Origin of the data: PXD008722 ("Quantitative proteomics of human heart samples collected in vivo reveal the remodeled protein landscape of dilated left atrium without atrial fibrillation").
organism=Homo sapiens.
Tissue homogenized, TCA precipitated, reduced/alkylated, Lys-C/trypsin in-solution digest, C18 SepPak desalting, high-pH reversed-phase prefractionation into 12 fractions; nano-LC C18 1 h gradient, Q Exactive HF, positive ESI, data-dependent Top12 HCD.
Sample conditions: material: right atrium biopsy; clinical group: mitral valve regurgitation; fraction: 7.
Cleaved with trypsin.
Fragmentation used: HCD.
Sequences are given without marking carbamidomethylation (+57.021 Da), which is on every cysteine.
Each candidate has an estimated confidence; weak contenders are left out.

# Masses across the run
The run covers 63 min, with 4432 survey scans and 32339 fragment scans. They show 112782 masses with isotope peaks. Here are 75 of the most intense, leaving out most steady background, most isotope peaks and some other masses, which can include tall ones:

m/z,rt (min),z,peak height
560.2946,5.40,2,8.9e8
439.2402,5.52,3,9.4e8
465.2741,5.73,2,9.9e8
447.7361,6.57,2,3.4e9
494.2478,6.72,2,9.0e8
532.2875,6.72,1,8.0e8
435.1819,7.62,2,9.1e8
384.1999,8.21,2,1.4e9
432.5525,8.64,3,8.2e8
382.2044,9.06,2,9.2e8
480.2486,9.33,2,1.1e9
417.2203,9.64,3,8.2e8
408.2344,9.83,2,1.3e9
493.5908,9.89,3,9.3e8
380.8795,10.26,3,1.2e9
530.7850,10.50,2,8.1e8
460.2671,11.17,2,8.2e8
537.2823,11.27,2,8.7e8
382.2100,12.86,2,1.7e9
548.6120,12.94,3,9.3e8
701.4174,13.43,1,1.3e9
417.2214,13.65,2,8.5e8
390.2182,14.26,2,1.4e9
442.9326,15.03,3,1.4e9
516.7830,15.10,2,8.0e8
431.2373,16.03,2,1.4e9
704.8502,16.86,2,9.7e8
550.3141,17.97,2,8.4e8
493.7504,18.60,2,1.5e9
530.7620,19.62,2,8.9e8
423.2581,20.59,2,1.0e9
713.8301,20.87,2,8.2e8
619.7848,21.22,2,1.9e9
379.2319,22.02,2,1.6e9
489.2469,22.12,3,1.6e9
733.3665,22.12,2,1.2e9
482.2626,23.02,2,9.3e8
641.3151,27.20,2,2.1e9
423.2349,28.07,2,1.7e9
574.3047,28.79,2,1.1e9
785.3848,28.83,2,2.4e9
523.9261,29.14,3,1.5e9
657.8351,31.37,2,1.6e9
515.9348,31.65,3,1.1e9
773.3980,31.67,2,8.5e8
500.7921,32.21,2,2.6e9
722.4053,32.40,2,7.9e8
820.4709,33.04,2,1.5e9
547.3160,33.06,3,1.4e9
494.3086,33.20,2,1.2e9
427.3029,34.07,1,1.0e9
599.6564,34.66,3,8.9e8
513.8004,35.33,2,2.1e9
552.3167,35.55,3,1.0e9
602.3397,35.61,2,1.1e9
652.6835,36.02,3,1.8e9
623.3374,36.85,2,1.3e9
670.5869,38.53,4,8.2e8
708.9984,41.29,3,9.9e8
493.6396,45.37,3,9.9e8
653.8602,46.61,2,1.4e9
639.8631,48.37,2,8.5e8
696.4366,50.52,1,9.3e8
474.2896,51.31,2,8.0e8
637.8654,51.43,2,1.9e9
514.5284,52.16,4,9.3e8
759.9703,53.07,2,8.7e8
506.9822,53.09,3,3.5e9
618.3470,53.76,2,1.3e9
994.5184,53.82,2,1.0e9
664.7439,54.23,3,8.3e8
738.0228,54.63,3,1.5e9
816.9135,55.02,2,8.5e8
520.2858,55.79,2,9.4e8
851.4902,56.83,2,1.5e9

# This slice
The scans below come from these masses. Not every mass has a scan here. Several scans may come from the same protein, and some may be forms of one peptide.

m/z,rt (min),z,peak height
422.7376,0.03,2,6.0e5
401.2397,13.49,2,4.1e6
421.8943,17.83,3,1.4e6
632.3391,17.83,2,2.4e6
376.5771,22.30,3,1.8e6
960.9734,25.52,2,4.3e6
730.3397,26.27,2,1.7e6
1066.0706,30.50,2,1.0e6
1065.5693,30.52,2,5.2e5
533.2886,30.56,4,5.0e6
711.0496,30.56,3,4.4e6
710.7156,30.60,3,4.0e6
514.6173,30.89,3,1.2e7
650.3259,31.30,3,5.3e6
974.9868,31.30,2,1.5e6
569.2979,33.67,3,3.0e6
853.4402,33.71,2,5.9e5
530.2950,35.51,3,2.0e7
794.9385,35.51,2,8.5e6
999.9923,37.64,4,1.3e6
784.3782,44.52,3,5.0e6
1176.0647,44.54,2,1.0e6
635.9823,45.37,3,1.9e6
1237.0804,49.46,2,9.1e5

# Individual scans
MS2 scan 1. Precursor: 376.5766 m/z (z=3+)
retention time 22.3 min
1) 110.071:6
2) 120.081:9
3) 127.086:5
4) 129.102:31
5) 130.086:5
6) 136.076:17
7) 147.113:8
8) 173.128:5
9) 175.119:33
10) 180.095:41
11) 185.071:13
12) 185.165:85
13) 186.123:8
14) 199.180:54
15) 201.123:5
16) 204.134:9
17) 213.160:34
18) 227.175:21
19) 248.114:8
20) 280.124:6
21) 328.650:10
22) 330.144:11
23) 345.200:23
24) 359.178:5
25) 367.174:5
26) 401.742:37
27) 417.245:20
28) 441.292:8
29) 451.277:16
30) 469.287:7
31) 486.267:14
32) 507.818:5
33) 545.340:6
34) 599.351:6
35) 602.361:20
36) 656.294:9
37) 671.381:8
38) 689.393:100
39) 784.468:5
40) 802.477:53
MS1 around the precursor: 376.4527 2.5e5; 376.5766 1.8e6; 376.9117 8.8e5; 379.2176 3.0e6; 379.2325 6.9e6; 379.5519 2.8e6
Peptide matches:
  ILVLSGKGGVGK (secure, 99%)
Protein: Cytosolic Fe-S cluster assembly factor NUBP1 (NUBP1, P53384) (or a close relative)
Ion assignments: y1 (147.11), y2 (204.13), y5 (417.25), y6 (545.34), y7 (602.36), y8 (689.39), y8^2+ (345.20), y9 (802.48), y9^2+ (401.74), y10^2+ (451.28), y11^2+ (507.82), b2 (227.18), y1-H2O (129.10), y1-NH3 (130.09), y2-H2O (186.12), y8-H2O (671.38), y9-H2O (784.47), a2 (199.18), int. LS-CO (173.13), int. LV-CO (185.17), int. LS (201.12), int. LV (213.16)

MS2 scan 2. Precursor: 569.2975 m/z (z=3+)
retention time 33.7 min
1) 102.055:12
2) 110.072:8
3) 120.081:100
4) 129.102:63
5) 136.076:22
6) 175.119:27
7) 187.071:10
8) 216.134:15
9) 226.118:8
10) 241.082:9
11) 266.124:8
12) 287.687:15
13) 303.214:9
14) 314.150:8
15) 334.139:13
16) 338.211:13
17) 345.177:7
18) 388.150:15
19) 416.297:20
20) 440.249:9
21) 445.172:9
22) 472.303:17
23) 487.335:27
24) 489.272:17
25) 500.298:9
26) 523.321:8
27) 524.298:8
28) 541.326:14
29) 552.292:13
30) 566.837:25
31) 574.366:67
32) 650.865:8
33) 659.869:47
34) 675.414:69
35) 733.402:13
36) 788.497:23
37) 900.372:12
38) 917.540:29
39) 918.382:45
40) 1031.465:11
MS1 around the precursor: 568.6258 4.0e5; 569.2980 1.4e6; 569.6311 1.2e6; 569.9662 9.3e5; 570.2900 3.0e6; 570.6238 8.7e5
Peptide matches:
  [Gln->pyro-Glu]-QEFGESKEITSAIKR (secure, 99%)
Protein: Methylmalonyl-CoA mutase, mitochondrial (MMUT, P22033)
Ion assignments: y1 (175.12), y2 (303.21), y3 (416.30), y4 (487.34), y5 (574.37), y5^2+ (287.69), y6 (675.41), y6^2+ (338.21), y7 (788.50), y8 (917.54), y9^2+ (523.32), y10^2+ (566.84), y12^2+ (659.87), y12^3+ (440.25), y13^2+ (733.40), y13^3+ (489.27), b2 (241.08), b3 (388.15), b4 (445.17), b8 (918.38), b9 (1031.47), y12-H2O^2+ (650.87), b8-H2O (900.37), int. GE (187.07), int. SK (216.13), int. EFG (334.14), int. ESK (345.18), imm(E) (102.06), imm(F) (120.08)

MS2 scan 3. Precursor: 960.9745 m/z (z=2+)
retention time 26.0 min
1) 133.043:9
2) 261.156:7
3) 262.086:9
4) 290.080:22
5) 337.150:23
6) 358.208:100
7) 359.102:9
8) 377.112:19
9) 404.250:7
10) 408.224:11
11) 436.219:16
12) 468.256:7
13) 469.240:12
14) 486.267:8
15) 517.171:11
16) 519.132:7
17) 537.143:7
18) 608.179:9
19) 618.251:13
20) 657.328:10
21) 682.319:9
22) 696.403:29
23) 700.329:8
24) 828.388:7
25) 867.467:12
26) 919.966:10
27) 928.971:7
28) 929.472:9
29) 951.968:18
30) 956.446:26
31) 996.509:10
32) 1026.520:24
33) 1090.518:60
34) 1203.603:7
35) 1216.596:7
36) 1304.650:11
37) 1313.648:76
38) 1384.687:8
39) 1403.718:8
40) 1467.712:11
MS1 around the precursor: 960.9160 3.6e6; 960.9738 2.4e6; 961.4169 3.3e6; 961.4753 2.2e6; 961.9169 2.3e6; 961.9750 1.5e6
Peptide matches:
  EPQVYTLPPSREEM[Oxidation]TK (uncertain, 40%)
Protein: Immunoglobulin heavy constant gamma 2 (IGHG2, P01859) (or a close relative), if the peptide is right
Ion assignments: y9 (1090.52), y10 (1203.60), y11 (1304.65), y12 (1467.71), y8-CH4SO (929.47), y9-CH4SO (1026.52), y12-CH4SO (1403.72), b3-H2O (337.15), b4-H2O (436.22), b6-H2O (700.33), b14-H2O^2+ (828.39), p-CH4SO^2+ (928.97), p-H2O^2+ (951.97)

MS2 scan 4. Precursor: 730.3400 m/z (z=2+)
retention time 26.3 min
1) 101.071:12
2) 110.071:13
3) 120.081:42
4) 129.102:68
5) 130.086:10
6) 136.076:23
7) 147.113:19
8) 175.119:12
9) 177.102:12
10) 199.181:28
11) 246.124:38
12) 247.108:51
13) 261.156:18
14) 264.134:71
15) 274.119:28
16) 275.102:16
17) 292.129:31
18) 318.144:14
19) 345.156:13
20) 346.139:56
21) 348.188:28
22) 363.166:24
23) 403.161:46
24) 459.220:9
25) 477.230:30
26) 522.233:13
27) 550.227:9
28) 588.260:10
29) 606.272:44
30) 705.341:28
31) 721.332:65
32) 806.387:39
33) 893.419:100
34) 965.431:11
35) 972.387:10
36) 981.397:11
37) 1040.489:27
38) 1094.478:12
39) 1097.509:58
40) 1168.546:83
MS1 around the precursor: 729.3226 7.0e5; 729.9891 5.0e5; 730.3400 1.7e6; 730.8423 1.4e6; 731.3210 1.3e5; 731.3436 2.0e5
Peptide matches:
  QYAGFSTVEESNK (secure, 99%)
Protein: Methylmalonyl-CoA mutase, mitochondrial (MMUT, P22033)
Ion assignments: y1 (147.11), y2 (261.16), y3 (348.19), y4 (477.23), y5 (606.27), y6 (705.34), y7 (806.39), y8 (893.42), y9 (1040.49), y10 (1097.51), y11 (1168.55), b2 (292.13), b3 (363.17), y1-H2O (129.10), y1-NH3 (130.09), y4-H2O (459.22), y5-H2O (588.26), b2-H2O (274.12), b2-NH3 (275.10), b3-H2O (345.16), b3-NH3 (346.14), b4-NH3 (403.16), b5-NH3 (550.23), b9-H2O (965.43), b10-H2O (1094.48), a1 (101.07), a2 (264.13), p-H2O^2+ (721.33), imm(F) (120.08), imm(Y) (136.08)

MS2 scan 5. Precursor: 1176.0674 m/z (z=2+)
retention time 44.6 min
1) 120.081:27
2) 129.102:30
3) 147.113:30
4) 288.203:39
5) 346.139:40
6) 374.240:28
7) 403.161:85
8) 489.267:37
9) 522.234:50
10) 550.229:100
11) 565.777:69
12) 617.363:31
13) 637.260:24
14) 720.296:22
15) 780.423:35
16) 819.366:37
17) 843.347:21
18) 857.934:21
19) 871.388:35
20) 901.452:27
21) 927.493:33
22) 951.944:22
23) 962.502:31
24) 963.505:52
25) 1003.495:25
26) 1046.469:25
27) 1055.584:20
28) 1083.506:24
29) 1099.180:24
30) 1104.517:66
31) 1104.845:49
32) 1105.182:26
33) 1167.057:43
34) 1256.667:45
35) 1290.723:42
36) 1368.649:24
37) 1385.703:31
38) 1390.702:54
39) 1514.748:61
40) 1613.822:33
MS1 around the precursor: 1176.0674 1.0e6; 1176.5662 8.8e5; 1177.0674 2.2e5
Peptide matches:
  [Gln->pyro-Glu]-QYAGFSTVEESNKFYKDNIK (secure, 99%)
Protein: Methylmalonyl-CoA mutase, mitochondrial (MMUT, P22033)
Ion assignments: y1 (147.11), y3 (374.24), y4 (489.27), y5 (617.36), y6 (780.42), y7 (927.49), y8 (1055.58), y10 (1256.67), y11 (1385.70), y12 (1514.75), y13 (1613.82), y14^2+ (857.93), y15^2+ (901.45), y17^2+ (1003.50), b3 (346.14), b4 (403.16), b5 (550.23), b6 (637.26), b18^2+ (1046.47), y1-H2O (129.10), b7-H2O (720.30), b8-H2O (819.37), a5 (522.23), p-H2O^2+ (1167.06), imm(F) (120.08)

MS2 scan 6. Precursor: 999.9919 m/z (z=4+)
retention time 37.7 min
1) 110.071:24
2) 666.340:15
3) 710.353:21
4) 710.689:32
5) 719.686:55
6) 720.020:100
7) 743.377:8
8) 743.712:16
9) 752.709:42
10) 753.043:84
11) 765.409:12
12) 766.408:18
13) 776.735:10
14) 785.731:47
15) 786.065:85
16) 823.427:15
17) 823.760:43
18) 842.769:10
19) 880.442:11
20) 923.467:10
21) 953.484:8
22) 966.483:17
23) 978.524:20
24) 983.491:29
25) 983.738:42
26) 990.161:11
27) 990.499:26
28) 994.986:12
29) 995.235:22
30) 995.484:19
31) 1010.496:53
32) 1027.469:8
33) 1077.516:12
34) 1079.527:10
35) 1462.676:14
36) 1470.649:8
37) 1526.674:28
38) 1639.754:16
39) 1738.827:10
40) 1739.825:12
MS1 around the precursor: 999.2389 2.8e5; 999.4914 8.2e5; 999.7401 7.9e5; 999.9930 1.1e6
Peptide matches:
  TFRTERPVNSAALSPNYDHVVLGGGQEAM[Oxidation]DVTTTSTR picked at isotope +3 (probable, 85%)
  TFRTERPVN[Deamidated]SAALSPNYDHVVLGGGQEAM[Oxidation]DVTTTSTR picked at isotope +2 (outside chance, 5%)
The extra dalton could be deamidation or an isotope peak.
Protein: Eukaryotic translation initiation factor 3 subunit I (EIF3I, Q13347)
Ion assignments, taking the likeliest candidate: y6 (666.34), y7 (765.41), y8 (880.44), y9 (1027.47), y15 (1526.67), y16 (1639.75), y17 (1738.83), b18^2+ (1010.50), b19^3+ (719.69), b20^3+ (752.71), b21^3+ (785.73), b22^3+ (823.43), y15-CH4SO (1462.68), p-NH3^4+ (994.99), imm(H) (110.07), b19^3+ 13C (720.02), b20^3+ 13C (753.04), y7 13C (766.41), b21^3+ 13C (786.07), b22^3+ 13C (823.76), p-NH3^4+ 13C (995.24), p-NH3^4+ 13C2 (995.48), y17 13C (1739.83)

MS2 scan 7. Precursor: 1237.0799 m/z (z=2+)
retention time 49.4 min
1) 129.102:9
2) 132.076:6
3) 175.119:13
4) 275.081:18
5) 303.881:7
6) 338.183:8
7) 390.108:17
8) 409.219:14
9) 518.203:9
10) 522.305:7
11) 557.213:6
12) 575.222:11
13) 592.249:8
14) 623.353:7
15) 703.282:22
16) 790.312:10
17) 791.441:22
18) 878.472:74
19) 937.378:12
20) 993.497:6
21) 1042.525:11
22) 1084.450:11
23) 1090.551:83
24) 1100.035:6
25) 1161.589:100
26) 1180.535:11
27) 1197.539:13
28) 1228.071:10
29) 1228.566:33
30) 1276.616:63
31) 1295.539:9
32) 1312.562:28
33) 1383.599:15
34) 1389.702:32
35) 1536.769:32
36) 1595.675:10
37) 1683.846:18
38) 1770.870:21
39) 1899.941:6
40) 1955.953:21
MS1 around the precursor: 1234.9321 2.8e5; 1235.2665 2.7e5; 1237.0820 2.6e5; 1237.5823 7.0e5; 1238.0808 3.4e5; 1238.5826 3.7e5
Peptide matches:
  NCDKGQSFFIDAPDSPATLAYR (secure, 99%)
Protein: Cytosolic Fe-S cluster assembly factor NUBP1 (NUBP1, P53384)
Ion assignments: y1 (175.12), y2 (338.18), y3 (409.22), y4 (522.31), y5 (623.35), y7 (791.44), y8 (878.47), y9 (993.50), y10 (1090.55), y11 (1161.59), y12 (1276.62), y13 (1389.70), y14 (1536.77), y15 (1683.85), y16 (1770.87), y18 (1955.95), y19^2+ (1042.53), y20^2+ (1100.04), b2 (275.08), b3 (390.11), b4 (518.20), b5 (575.22), b6 (703.28), b7 (790.31), b8 (937.38), b9 (1084.45), b10 (1197.54), b11 (1312.56), b12 (1383.60), b14 (1595.68), b5-H2O (557.21), b11-NH3 (1295.54), p-H2O^2+ (1228.07), p-NH3^2+ (1228.57)

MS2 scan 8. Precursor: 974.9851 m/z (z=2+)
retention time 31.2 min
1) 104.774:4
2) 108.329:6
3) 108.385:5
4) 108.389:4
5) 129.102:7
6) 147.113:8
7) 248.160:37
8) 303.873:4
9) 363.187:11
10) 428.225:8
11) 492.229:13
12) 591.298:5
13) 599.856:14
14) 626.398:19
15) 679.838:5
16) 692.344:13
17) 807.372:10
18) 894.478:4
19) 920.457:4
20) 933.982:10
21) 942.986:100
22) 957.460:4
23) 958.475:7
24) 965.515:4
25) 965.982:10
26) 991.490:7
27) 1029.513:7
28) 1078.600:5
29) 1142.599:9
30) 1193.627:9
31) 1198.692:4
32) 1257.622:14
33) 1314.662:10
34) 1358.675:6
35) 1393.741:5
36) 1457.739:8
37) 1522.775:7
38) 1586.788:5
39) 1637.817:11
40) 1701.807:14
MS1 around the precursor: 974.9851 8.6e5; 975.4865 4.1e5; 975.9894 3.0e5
Peptide matches:
  VRGDVGM[Oxidation]AGVAIDTVEDTK (secure, 99%)
Protein: Methylmalonyl-CoA mutase, mitochondrial (MMUT, P22033)
Ion assignments: y1 (147.11), y2 (248.16), y3 (363.19), y4 (492.23), y5 (591.30), y6 (692.34), y7 (807.37), y8 (920.46), y9 (991.49), b4 (428.23), b10 (958.48), b11 (1029.51), b12 (1142.60), b13 (1257.62), b14 (1358.68), b14^2+ (679.84), b15 (1457.74), b16 (1586.79), b17 (1701.81), y1-H2O (129.10), b10-CH4SO (894.48), b11-CH4SO (965.52), b12-CH4SO (1078.60), b13-CH4SO (1193.63), b15-CH4SO (1393.74), b16-CH4SO (1522.78), b17-CH4SO (1637.82), p-CH4SO^2+ (942.99), p-H2O^2+ (965.98)

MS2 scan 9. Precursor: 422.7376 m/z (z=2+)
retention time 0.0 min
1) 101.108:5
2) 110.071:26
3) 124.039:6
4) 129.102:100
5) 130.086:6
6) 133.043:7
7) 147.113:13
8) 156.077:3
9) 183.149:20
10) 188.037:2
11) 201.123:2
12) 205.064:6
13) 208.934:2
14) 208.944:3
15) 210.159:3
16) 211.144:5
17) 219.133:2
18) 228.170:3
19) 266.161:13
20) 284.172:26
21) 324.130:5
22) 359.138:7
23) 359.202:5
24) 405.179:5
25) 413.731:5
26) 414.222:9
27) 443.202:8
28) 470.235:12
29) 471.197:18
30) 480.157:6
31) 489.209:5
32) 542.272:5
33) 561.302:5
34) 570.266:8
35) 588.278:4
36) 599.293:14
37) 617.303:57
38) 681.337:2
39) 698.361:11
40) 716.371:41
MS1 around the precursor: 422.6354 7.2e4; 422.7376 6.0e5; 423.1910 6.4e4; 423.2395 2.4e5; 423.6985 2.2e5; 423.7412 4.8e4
Peptide matches:
  KVFGEHK (secure, 99%)
Protein: Methylmalonyl-CoA mutase, mitochondrial (MMUT, P22033)
Ion assignments: y1 (147.11), y2 (284.17), y4 (470.24), y5 (617.30), y6 (716.37), b2 (228.17), b5 (561.30), b6 (698.36), y1-H2O (129.10), y1-NH3 (130.09), y2-H2O (266.16), y5-H2O (599.29), b2-H2O (210.16), b2-NH3 (211.14), b6-NH3 (681.34), a1 (101.11), p-H2O^2+ (413.73), p-NH3^2+ (414.22), int. GEH (324.13), int. FGEH (471.20), imm(H) (110.07)

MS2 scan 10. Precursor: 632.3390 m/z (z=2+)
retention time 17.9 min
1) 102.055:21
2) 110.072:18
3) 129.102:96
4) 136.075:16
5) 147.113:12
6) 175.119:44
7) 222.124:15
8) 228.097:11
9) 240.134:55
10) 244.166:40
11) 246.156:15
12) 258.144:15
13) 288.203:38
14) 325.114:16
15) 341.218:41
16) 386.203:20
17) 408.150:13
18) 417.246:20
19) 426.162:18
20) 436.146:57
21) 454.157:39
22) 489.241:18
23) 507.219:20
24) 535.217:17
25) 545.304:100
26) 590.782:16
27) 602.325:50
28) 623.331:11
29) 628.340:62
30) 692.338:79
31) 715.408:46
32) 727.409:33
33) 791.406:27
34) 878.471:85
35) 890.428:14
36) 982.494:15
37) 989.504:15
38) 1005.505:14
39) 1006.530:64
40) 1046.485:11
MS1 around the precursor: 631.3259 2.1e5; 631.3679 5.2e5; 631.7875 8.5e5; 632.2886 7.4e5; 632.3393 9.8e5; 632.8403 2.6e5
Peptide matches:
  EKQYILNEAR (secure, 99%)
Protein: LYR motif-containing protein 1 (LYRM1, O43325)
Ion assignments: y1 (175.12), y2 (246.16), y4 (489.24), y5 (602.33), y6 (715.41), y7 (878.47), y8 (1006.53), b2 (258.14), b3 (386.20), y8-NH3 (989.50), b2-H2O (240.13), a1 (102.06), p-H2O^2+ (623.33), int. ILN (341.22), imm(Y) (136.08)

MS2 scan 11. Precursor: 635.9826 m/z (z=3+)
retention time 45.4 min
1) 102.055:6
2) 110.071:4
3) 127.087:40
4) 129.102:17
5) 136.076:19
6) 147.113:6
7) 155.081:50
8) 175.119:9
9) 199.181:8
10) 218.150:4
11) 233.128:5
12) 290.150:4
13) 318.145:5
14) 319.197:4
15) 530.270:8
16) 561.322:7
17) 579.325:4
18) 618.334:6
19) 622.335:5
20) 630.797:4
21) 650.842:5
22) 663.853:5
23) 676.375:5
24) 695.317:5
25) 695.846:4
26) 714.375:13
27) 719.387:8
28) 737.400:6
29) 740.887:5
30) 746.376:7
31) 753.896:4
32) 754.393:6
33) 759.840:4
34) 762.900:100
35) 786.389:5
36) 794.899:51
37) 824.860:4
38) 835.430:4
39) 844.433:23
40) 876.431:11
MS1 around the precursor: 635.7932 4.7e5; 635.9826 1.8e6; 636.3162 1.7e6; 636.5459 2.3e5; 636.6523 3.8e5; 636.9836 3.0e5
Peptide matches:
  GPYPTM[Oxidation]YTFRPW[Trp->Kynurenin]TIR (probable, 85%)
Protein: Methylmalonyl-CoA mutase, mitochondrial (MMUT, P22033)
Ion assignments: y1 (175.12), y4 (579.33), y5 (676.38), y9^2+ (622.34), y10^2+ (695.85), y11^2+ (746.38), y12^2+ (794.90), y12^3+ (530.27), y13^2+ (876.43), b2 (155.08), b3 (318.15), y10-CH4SO^2+ (663.85), y11-CH4SO^2+ (714.38), y12-CH4SO^2+ (762.90), y12-NH3^2+ (786.39), y13-CH4SO^2+ (844.43), a2 (127.09), a3 (290.15), imm(Y) (136.08)

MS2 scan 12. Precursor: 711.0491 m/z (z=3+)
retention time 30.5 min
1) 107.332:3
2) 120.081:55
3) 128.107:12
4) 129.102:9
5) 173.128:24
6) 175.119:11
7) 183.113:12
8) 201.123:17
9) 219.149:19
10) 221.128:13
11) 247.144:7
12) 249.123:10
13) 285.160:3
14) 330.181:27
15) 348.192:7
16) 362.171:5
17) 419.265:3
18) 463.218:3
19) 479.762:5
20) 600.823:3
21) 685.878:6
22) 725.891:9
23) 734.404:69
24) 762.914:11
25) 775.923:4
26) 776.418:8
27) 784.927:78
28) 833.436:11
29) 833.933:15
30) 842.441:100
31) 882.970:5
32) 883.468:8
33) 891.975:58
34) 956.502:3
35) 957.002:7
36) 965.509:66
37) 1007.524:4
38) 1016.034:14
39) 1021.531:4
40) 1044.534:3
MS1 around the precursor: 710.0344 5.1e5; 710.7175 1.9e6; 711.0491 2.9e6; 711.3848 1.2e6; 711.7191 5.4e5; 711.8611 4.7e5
Peptide matches:
  VTFVDTPGIIENRKQQER picked at isotope +1 (secure, 99%)
Protein: Sarcalumenin (SRL, Q86TD4)
Ion assignments: y1 (175.12), y7^2+ (479.76), y9^2+ (600.82), y11^2+ (685.88), y12^2+ (734.40), y13^2+ (784.93), y14^2+ (842.44), y15^2+ (891.98), y16^2+ (965.51), y17^2+ (1016.03), b2 (201.12), b3 (348.19), y12-NH3^2+ (725.89), y13-H2O^2+ (775.92), y13-NH3^2+ (776.42), y14-H2O^2+ (833.44), y14-NH3^2+ (833.93), y15-H2O^2+ (882.97), y15-NH3^2+ (883.47), y16-H2O^2+ (956.50), y16-NH3^2+ (957.00), y17-NH3^2+ (1007.52), b2-H2O (183.11), b3-H2O (330.18), a2 (173.13), int. FV-CO (219.15), int. TF-CO (221.13), int. FV (247.14), int. TF (249.12), int. FVD (362.17), int. TFVD (463.22), imm(F) (120.08)

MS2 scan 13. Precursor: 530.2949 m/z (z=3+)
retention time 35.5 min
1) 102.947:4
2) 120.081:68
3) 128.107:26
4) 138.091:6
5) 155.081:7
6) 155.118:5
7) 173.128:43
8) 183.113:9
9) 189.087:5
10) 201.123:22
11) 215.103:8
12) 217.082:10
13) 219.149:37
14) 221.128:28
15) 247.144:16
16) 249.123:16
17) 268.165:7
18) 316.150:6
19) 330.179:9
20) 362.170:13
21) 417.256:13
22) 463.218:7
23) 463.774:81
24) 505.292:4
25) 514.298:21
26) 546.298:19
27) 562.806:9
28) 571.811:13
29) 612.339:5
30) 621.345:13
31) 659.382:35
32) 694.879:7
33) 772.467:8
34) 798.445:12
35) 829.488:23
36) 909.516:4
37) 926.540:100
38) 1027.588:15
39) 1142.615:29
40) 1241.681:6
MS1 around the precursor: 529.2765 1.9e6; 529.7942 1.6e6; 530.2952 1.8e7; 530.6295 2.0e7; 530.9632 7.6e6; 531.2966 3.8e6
Peptide matches:
  VTFVDTPGIIENRK (secure, 99%)
Protein: Sarcalumenin (SRL, Q86TD4)
Ion assignments: y3 (417.26), y4 (546.30), y5 (659.38), y6 (772.47), y7 (829.49), y8 (926.54), y8^2+ (463.77), y9 (1027.59), y9^2+ (514.30), y10 (1142.62), y10^2+ (571.81), y11 (1241.68), y11^2+ (621.35), y12^2+ (694.88), b2 (201.12), y8-NH3 (909.52), y9-H2O^2+ (505.29), y10-H2O^2+ (562.81), y11-H2O^2+ (612.34), b2-H2O (183.11), b3-H2O (330.18), a2 (173.13), int. PG (155.08), int. DT-CO (189.09), int. VD (215.10), int. DT (217.08), int. FV-CO (219.15), int. TF-CO (221.13), int. FV (247.14), int. TF (249.12), int. PGI (268.17), int. VDT (316.15), int. FVD (362.17), int. TFVD (463.22), imm(F) (120.08)

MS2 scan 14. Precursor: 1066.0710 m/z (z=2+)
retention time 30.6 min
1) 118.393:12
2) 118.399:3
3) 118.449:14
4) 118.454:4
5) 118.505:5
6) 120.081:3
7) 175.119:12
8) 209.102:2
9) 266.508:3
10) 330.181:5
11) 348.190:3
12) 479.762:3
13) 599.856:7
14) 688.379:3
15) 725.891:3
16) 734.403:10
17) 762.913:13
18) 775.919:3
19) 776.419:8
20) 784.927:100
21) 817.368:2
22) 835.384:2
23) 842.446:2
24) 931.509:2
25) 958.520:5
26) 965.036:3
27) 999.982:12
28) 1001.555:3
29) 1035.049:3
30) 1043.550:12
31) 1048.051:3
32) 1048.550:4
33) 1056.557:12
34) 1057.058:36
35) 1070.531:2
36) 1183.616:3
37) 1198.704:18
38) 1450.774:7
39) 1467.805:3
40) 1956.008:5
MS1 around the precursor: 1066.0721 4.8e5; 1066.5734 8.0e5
Peptide matches:
  VTFVDTPGIIENRKQQER picked at isotope +1 (probable, 90%)
Protein: Sarcalumenin (SRL, Q86TD4)
Ion assignments: y1 (175.12), y5 (688.38), y7 (958.52), y12 (1467.81), y12^2+ (734.40), y13^2+ (784.93), y14^2+ (842.45), b3 (348.19), b17 (1956.01), y8-NH3 (1070.53), y9-NH3 (1183.62), y12-NH3 (1450.77), y12-NH3^2+ (725.89), y13-H2O^2+ (775.92), y13-NH3^2+ (776.42), b3-H2O (330.18), p-H2O^2+ (1056.56), p-NH3^2+ (1057.06), imm(F) (120.08)

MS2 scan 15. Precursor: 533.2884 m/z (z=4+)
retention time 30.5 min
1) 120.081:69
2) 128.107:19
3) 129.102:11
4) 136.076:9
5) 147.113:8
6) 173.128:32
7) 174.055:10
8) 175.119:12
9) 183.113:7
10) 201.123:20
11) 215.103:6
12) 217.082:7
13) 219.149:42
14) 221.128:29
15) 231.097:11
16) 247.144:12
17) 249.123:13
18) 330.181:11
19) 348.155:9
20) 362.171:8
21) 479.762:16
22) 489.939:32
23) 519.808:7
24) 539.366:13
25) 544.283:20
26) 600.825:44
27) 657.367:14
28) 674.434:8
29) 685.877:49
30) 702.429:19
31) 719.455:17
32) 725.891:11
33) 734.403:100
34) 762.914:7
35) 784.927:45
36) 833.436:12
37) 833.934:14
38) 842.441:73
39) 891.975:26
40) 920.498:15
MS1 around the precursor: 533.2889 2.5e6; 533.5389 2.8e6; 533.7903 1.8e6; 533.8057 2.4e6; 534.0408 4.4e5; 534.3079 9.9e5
Relative to scan 13, this peptide measures about 541.26 Da heavier. Shared peaks include that scan's b2. Shifted by that mass, divided by the ion's charge: scan 13's y8^2+ to 734.40 (y12^2+ here), y9^2+ to 784.93 (y13^2+ here), y10^2+ to 842.44 (y14^2+ here), y11^2+ to 891.98 (y15^2+ here).
Peptide matches:
  VTFVDTPGIIENRKQQER (secure, 99%)
Protein: Sarcalumenin (SRL, Q86TD4)
Ion assignments: y1 (175.12), y7^2+ (479.76), y8^2+ (544.28), y9^2+ (600.83), y10^2+ (657.37), y11^2+ (685.88), y12^2+ (734.40), y12^3+ (489.94), y13^2+ (784.93), y14^2+ (842.44), y15^2+ (891.98), b2 (201.12), y12-NH3^2+ (725.89), y14-H2O^2+ (833.44), y14-NH3^2+ (833.93), b2-H2O (183.11), b3-H2O (330.18), a2 (173.13), int. VD (215.10), int. DT (217.08), int. FV-CO (219.15), int. TF-CO (221.13), int. FV (247.14), int. TF (249.12), int. FVD (362.17), imm(F) (120.08)

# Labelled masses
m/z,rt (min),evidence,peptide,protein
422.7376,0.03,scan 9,KVFGEHK,MMUT
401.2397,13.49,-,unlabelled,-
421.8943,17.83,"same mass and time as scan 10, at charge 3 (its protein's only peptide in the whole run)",EKQYILNEAR,LYRM1 (rests on one peptide)
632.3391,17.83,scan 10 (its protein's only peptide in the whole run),EKQYILNEAR,LYRM1 (rests on one peptide)
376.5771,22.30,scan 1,ILVLSGKGGVGK,NUBP1 (or a close relative)
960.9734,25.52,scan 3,EPQVYTLPPSREEM[Oxidation]TK (only a guess),"IGHG2 (or a close relative), if the peptide is right"
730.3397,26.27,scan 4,QYAGFSTVEESNK,MMUT
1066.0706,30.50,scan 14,VTFVDTPGIIENRKQQER picked at isotope +1,SRL
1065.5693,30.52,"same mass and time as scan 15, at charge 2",VTFVDTPGIIENRKQQER,SRL
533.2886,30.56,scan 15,VTFVDTPGIIENRKQQER,SRL
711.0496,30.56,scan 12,VTFVDTPGIIENRKQQER picked at isotope +1,SRL
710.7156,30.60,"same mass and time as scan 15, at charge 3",VTFVDTPGIIENRKQQER,SRL
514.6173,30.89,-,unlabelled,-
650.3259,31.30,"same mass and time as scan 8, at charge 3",VRGDVGM[Oxidation]AGVAIDTVEDTK,MMUT
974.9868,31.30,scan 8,VRGDVGM[Oxidation]AGVAIDTVEDTK,MMUT
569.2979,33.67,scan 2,[Gln->pyro-Glu]-QEFGESKEITSAIKR,MMUT
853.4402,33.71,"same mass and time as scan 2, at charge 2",[Gln->pyro-Glu]-QEFGESKEITSAIKR,MMUT
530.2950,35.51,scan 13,VTFVDTPGIIENRK,SRL
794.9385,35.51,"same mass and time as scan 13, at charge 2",VTFVDTPGIIENRK,SRL
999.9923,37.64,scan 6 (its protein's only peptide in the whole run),TFRTERPVNSAALSPNYDHVVLGGGQEAM[Oxidation]DVTTTSTR picked at isotope +3,EIF3I (rests on one peptide)
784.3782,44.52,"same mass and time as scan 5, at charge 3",[Gln->pyro-Glu]-QYAGFSTVEESNKFYKDNIK,MMUT
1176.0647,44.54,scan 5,[Gln->pyro-Glu]-QYAGFSTVEESNKFYKDNIK,MMUT
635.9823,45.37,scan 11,GPYPTM[Oxidation]YTFRPW[Trp->Kynurenin]TIR,MMUT
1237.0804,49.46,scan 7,NCDKGQSFFIDAPDSPATLAYR,NUBP1

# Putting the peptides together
- Scans 1 and 7: 2 peptides of Cytosolic Fe-S cluster assembly factor NUBP1 (NUBP1, P53384). These scans cover residues 57-68 and 276-297 of its 320 residues. 1 of the peptides could also come from a close relative.
- Scans 2, 4, 5, 8, 9 and 11: 6 peptides of Methylmalonyl-CoA mutase, mitochondrial (MMUT, P22033). These scans cover residues 94-128, 153-171, 571-577 and 589-603 of its 750 residues.
- Scans 12, 13, 14 and 15: 2 peptides of Sarcalumenin (SRL, Q86TD4). These scans cover residues 186-203 of its 473 residues.